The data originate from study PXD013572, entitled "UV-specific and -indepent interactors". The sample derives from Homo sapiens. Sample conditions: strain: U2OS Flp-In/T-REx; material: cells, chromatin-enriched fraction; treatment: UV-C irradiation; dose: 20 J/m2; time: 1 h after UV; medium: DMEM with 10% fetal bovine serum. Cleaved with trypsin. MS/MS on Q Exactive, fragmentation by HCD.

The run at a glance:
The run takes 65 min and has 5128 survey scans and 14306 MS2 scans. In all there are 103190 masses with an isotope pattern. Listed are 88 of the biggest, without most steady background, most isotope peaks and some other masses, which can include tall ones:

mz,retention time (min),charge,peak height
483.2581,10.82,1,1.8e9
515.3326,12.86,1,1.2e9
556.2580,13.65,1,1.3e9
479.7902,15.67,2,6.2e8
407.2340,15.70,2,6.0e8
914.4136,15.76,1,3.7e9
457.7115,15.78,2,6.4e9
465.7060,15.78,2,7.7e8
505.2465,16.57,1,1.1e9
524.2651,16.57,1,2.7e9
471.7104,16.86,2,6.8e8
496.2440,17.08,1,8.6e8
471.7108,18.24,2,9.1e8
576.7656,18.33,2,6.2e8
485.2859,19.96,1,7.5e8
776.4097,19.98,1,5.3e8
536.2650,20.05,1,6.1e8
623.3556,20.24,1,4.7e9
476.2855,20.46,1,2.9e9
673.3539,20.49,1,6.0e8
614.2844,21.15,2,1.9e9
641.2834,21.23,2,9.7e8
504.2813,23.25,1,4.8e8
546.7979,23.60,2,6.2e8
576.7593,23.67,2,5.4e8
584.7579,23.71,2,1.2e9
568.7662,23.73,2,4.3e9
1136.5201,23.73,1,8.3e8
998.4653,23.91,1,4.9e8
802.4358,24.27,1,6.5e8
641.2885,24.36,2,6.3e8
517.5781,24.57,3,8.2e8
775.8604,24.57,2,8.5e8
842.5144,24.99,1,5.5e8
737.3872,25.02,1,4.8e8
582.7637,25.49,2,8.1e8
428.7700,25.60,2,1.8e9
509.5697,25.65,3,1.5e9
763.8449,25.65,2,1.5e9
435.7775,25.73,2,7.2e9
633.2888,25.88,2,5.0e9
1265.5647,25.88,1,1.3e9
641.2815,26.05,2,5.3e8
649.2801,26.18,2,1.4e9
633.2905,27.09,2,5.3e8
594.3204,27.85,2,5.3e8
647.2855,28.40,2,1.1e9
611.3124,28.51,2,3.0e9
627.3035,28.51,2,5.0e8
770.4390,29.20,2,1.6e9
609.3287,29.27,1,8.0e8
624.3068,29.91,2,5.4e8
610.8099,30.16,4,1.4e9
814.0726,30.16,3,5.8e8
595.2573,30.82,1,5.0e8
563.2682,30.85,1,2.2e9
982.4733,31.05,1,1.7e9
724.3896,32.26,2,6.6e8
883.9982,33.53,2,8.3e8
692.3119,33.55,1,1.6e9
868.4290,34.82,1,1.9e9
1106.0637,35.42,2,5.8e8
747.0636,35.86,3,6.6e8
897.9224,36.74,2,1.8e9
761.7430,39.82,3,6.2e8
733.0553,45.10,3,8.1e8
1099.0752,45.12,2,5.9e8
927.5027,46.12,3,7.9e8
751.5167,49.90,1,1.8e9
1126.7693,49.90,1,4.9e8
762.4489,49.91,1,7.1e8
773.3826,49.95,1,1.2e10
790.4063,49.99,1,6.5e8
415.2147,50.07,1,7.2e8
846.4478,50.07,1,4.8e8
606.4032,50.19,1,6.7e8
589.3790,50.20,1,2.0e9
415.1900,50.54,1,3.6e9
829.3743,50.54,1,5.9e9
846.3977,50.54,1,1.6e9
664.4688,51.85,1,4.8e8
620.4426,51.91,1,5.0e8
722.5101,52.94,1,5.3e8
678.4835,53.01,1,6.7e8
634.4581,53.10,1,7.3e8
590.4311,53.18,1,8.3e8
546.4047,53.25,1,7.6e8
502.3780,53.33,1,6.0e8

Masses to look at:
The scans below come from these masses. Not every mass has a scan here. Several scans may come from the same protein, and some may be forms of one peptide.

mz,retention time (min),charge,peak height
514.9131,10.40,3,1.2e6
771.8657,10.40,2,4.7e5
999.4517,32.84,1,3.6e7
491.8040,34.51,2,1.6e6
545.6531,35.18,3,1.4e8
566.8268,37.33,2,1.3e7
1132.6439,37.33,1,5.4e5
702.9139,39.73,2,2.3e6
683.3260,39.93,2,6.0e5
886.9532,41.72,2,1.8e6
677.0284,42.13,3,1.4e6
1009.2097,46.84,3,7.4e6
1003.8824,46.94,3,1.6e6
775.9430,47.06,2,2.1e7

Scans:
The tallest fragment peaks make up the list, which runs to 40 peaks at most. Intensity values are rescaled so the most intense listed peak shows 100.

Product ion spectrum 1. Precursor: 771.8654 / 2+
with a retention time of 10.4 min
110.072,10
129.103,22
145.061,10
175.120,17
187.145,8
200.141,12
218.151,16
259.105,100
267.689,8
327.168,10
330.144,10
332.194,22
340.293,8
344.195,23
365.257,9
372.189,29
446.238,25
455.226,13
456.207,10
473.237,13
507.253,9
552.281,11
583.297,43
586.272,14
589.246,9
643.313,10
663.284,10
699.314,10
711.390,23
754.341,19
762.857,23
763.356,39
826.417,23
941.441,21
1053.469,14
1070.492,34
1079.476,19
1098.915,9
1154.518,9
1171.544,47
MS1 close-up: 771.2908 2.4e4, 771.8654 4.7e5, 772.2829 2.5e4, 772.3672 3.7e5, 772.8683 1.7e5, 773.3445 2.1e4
Labelled peaks:
y2	218.151
y3	332.194
y4	446.238
y5	583.297
y6	711.390
y7	826.417
y8	941.441
y9	1070.492
y10	1171.544
y10++	586.272
b2	145.061
b3	259.105
b4	372.189
b5	473.237
y1-H2O	129.103
y2-H2O	200.141
y9-NH3	1053.469
y10-NH3	1154.518
b5-H2O	455.226
b5-NH3	456.207
b10-H2O	1079.476
a4	344.195
parent-H2O++	762.857
parent-NH3++	763.356
imm. H	110.072
Putative peptide: SGNLTEDDKHNNAK, very high

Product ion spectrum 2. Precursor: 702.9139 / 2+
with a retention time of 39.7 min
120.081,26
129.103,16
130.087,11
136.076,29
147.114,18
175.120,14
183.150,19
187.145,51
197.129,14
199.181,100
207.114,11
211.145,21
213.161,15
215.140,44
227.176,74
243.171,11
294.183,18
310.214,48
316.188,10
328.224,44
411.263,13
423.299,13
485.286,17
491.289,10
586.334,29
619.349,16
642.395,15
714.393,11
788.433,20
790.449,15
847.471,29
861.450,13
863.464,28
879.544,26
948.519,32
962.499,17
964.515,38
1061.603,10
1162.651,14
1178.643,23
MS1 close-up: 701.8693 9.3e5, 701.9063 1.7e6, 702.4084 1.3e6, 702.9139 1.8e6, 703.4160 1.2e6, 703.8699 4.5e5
Labelled peaks:
y1	147.114
y2	294.183
y8	863.464
y9	964.515
y11	1178.643
b2	227.176
b3	328.224
y1-H2O	129.103
y1-NH3	130.087
y7-H2O	788.433
b3-H2O	310.214
b4-H2O	423.299
a2	199.181
int. IT-CO	187.145
int. IT-H2O	197.129
int. IT	215.140
int. TLT	316.188
imm. F	120.081
Putative peptide: IITLTGP[+15.9949]TNAIFK, low

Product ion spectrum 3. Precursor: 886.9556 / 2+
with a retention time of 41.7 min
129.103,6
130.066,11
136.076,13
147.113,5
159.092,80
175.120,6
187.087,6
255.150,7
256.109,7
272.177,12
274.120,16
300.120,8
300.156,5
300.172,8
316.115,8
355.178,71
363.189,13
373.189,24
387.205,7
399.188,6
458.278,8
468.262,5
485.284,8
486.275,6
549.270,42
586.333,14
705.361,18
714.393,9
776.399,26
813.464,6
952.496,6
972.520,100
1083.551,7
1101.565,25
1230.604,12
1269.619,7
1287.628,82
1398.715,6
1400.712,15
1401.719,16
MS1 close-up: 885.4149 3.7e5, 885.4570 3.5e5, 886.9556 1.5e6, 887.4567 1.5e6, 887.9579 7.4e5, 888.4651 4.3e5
Labelled peaks:
y1	147.113
y3	363.189
y4	549.270
y6	705.361
y7	776.399
y9	972.520
y10	1101.565
y11	1230.604
y12	1287.628
y13	1400.712
b3	373.189
b4	486.275
y1-H2O	129.103
y10-H2O	1083.551
y12-H2O	1269.619
b3-H2O	355.178
b4-H2O	468.262
a4	458.278
int. SW-H2O	256.109
int. WL-CO	272.177
int. SW	274.120
int. LGE	300.156
int. WL	300.172
int. GEE	316.115
int. SWL	387.205
imm. W	159.092
y13 isotope	1401.719
Putative peptide: VSWLGEEPVAGVWSEK, very high

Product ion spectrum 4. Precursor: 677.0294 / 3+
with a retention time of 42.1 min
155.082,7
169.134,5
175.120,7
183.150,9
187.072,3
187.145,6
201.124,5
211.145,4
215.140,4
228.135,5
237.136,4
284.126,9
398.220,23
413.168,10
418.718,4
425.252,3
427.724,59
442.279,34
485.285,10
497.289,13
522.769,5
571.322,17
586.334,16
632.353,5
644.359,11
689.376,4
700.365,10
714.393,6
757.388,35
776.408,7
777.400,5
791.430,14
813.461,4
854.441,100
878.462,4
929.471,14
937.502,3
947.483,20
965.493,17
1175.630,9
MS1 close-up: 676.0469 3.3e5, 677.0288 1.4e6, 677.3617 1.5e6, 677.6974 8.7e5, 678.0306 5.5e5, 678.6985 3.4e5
Labelled peaks:
y1	175.120
y4	442.279
y5	571.322
y6	700.365
y7	757.388
y8	854.441
y8++	427.724
b3	398.220
b4	497.289
b5	644.359
b6	791.430
b7	878.462
b8	965.493
b10	1175.630
y4-NH3	425.252
y8-H2O++	418.718
b8-H2O	947.483
b9-H2O++	522.769
a8	937.502
int. PG	155.082
int. PL-CO	183.150
int. GE	187.072
int. PL	211.145
int. HV	237.136
int. PGE	284.126
int. PGEE	413.168
Putative peptide: FLHVFFSSPLPGEEPIGR, very high

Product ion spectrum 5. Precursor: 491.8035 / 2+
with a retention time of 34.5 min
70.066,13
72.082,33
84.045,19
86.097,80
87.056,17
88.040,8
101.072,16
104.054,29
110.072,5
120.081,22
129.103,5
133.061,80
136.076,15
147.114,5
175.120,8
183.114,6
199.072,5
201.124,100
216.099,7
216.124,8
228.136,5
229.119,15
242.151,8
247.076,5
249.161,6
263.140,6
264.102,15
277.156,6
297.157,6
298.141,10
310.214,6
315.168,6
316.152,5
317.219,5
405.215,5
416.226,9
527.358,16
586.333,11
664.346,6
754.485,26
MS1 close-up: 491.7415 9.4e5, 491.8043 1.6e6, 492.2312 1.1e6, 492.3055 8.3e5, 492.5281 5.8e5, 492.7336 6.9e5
Labelled peaks:
y1	147.114
y3	317.219
y5	527.358
y8	754.485
b2	229.119
y1-H2O	129.103
a1	88.040
a2	201.124
int. LGG	228.136
int. PIV	310.214
imm. P	70.066
imm. V	72.082
imm. L/I	86.097
Putative peptide: DLGGLPIVAK, high

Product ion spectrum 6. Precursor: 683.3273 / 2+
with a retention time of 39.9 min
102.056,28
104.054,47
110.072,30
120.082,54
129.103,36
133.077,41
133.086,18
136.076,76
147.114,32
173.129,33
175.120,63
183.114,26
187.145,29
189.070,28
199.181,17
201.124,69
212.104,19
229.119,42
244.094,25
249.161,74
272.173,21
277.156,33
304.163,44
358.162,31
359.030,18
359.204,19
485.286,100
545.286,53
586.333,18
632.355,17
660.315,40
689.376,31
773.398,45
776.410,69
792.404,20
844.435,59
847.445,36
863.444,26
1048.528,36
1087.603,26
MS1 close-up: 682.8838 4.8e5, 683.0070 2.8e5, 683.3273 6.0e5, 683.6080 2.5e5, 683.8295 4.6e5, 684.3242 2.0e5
Labelled peaks:
y1	175.120
y2	272.173
y3	359.204
y4	545.286
y5	660.315
y6	773.398
y7	844.435
y9	1048.528
b2	189.070
int. GEG	244.094
imm. E	102.056
imm. M	104.054
imm. F	120.082
Putative peptide: MGEGFALDWSPR, high

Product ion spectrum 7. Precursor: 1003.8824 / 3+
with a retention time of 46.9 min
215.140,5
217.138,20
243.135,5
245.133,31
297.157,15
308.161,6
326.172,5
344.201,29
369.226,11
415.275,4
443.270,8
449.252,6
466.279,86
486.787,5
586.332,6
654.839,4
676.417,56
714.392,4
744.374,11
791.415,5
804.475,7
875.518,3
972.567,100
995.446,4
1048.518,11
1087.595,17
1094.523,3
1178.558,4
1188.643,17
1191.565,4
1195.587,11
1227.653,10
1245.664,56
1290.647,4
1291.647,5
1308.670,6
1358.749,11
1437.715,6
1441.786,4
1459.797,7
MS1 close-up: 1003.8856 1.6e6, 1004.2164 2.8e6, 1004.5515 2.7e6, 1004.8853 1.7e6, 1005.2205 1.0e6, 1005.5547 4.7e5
Labelled peaks:
y3	369.226
y4	466.279
y6	676.417
y7	804.475
y8	875.518
y9	972.567
y9++	486.787
y10	1087.595
y11	1188.643
y12	1245.664
y13	1358.749
y14	1459.797
b2	245.133
b3	344.201
b4	443.270
b7	791.415
b9	1048.518
b10	1195.587
b11	1308.670
b12	1437.715
y4-NH3	449.252
y12-H2O	1227.653
y14-H2O	1441.786
b10-NH3	1178.558
b11-NH3	1291.647
a2	217.138
a4	415.275
int. LT	215.140
int. LE	243.135
int. PAQ	297.157
Putative peptide: MLVVSNFQEFLELTLGTDPAQPLPPPR, high

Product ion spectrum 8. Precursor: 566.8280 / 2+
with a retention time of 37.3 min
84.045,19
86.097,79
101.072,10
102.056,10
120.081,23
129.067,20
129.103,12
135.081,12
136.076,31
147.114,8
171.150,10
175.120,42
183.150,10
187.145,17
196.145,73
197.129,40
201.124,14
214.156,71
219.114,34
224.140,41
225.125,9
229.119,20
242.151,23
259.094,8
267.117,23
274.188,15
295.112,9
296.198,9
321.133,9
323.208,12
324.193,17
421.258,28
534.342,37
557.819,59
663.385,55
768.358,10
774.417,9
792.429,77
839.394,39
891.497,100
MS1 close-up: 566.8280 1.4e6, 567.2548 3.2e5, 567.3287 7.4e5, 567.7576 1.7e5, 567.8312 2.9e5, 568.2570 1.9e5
Labelled peaks:
y1	175.120
y2	274.188
y3	421.258
y4	534.342
y5	663.385
y6	792.429
y7	891.497
b2	242.151
y6-H2O	774.417
b2-H2O	224.140
b2-NH3	225.125
b3-H2O	323.208
b3-NH3	324.193
a1	101.072
a2	214.156
parent-H2O++	557.819
int. VE-CO	201.124
int. VE	229.119
int. EE	259.094
imm. E-H2O	84.045
imm. L/I	86.097
imm. E	102.056
imm. F	120.081
Putative peptide: QIVEELFVR, very high

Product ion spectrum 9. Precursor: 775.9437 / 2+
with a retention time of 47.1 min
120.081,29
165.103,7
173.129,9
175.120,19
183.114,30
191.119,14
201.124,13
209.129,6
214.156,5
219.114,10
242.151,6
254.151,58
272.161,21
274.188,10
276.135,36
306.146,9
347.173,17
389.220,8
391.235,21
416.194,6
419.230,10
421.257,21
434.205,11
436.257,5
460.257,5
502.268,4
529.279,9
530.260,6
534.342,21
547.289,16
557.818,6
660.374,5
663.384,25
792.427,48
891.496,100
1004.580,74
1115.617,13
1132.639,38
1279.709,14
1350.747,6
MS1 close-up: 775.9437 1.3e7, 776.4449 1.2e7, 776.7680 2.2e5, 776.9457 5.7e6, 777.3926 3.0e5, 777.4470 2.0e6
Relative to scan 8, this peptide measures about 418.23 Da heavier. The peaks in common include scan 8's y1, y2, y3, y4, y5, y6 and y7. Shifted by that mass: that scan's b2 to 660.374 (b6 here).
Labelled peaks:
y1	175.120
y2	274.188
y3	421.257
y4	534.342
y5	663.384
y6	792.427
y7	891.496
y8	1004.580
y9	1132.639
y10	1279.709
y11	1350.747
b2	201.124
b3	272.161
b4	419.230
b5	547.289
b6	660.374
y9-NH3	1115.617
y9-H2O++	557.818
b2-H2O	183.114
b3-H2O	254.151
b5-H2O	529.279
b5-NH3	530.260
a2	173.129
a4	391.235
int. AF-CO	191.119
int. QI-CO	214.156
int. AF	219.114
int. QI	242.151
int. FQ	276.135
int. SAF	306.146
int. AFQ	347.173
int. FQI	389.220
int. SAFQ	434.205
int. AFQI	460.257
imm. F	120.081
Putative peptide: LSAFQIVEELFVR, very high

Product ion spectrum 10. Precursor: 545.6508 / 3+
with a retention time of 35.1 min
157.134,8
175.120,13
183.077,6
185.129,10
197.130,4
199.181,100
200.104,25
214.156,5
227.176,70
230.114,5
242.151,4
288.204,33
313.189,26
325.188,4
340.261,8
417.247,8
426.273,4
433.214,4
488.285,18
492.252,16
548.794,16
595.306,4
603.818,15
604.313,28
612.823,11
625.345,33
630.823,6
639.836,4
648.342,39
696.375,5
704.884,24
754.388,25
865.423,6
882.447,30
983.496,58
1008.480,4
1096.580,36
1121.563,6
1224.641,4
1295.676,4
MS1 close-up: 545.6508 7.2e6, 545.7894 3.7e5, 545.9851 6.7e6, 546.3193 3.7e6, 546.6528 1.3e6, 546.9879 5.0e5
Labelled peaks:
y1	175.120
y2	288.204
y3	417.247
y4	488.285
y5	625.345
y6	754.388
y7	882.447
y8	983.496
y8++	492.252
y9	1096.580
y9++	548.794
y10	1224.641
y10++	612.823
y11	1295.676
y11++	648.342
y12++	704.884
b2	227.176
b3	340.261
y7-NH3	865.423
y7-NH3++	433.214
y10-H2O++	603.818
y10-NH3++	604.313
y12-NH3++	696.375
a2	199.181
int. IA-CO	157.134
int. IA	185.129
int. AQ	200.104
int. QL-CO	214.156
int. TQ	230.114
int. QL	242.151
int. IAQ	313.189
int. LIAQ	426.273
Putative peptide: LLIAQLTQEHAEIR, very high

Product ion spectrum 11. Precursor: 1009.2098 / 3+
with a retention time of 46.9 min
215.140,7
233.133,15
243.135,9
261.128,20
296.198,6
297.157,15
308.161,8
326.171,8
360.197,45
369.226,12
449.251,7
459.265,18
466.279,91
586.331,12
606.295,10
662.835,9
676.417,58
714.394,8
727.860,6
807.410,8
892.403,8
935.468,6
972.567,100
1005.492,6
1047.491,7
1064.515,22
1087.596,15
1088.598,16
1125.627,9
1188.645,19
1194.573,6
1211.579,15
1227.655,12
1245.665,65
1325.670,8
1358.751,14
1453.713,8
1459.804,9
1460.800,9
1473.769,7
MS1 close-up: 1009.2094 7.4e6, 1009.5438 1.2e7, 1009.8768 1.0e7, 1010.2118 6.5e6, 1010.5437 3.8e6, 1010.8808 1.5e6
Compared with scan 7, this peptide measures about 15.98 Da heavier. The peaks in common include scan 7's y4, y6, y9, y10, y11, y12, y13 and y14. Shifted by that mass: scan 7's b7 to 807.410, b9 to 1064.515, b10 to 1211.579, b12 to 1453.713.
Labelled peaks:
y3	369.226
y4	466.279
y6	676.417
y9	972.567
y10	1087.596
y11	1188.645
y12	1245.665
y13	1358.751
y14	1459.804
b2	261.128
b3	360.197
b4	459.265
b7	807.410
b8	935.468
b9	1064.515
b10	1211.579
b12	1453.713
y4-NH3	449.251
y12-H2O	1227.655
b3-CH4SO	296.198
b9-NH3	1047.491
a2	233.133
int. LT	215.140
int. LE	243.135
int. PAQ	297.157
y10 isotope	1088.598
y14 isotope	1460.800
Putative peptide: M[+15.9949]LVVSNFQEFLELTLGTDPAQPLPPPR, very high

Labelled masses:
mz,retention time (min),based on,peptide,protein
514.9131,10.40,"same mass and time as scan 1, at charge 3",SGNLTEDDKHNNAK,PLS3
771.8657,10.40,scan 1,SGNLTEDDKHNNAK,PLS3
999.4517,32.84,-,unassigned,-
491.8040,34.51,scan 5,DLGGLPIVAK,ARMCX3
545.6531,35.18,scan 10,LLIAQLTQEHAEIR,UVSSA
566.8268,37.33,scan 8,QIVEELFVR,UVSSA
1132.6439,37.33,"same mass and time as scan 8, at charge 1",QIVEELFVR,UVSSA
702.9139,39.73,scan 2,IITLTGP[+15.9949]TNAIFK (only a guess),"PCBP1, if the peptide is right"
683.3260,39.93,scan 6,MGEGFALDWSPR,GRWD1
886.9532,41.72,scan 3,VSWLGEEPVAGVWSEK,GRWD1
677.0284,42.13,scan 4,FLHVFFSSPLPGEEPIGR,TRIP12
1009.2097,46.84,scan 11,M[+15.9949]LVVSNFQEFLELTLGTDPAQPLPPPR,UVSSA
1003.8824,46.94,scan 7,MLVVSNFQEFLELTLGTDPAQPLPPPR,UVSSA
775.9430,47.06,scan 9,LSAFQIVEELFVR,UVSSA

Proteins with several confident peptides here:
- Scans 3 and 6: 2 peptides of Glutamate-rich WD repeat-containing protein 1 (GRWD1, Q9BQ67). These scans cover residues 157-172 and 214-225 of its 446 residues.
- Scans 7, 8, 9, 10 and 11: 4 peptides of UV-stimulated scaffold protein A (UVSSA, Q2YD98). These scans cover residues 45-71 and 77-103 of its 709 residues.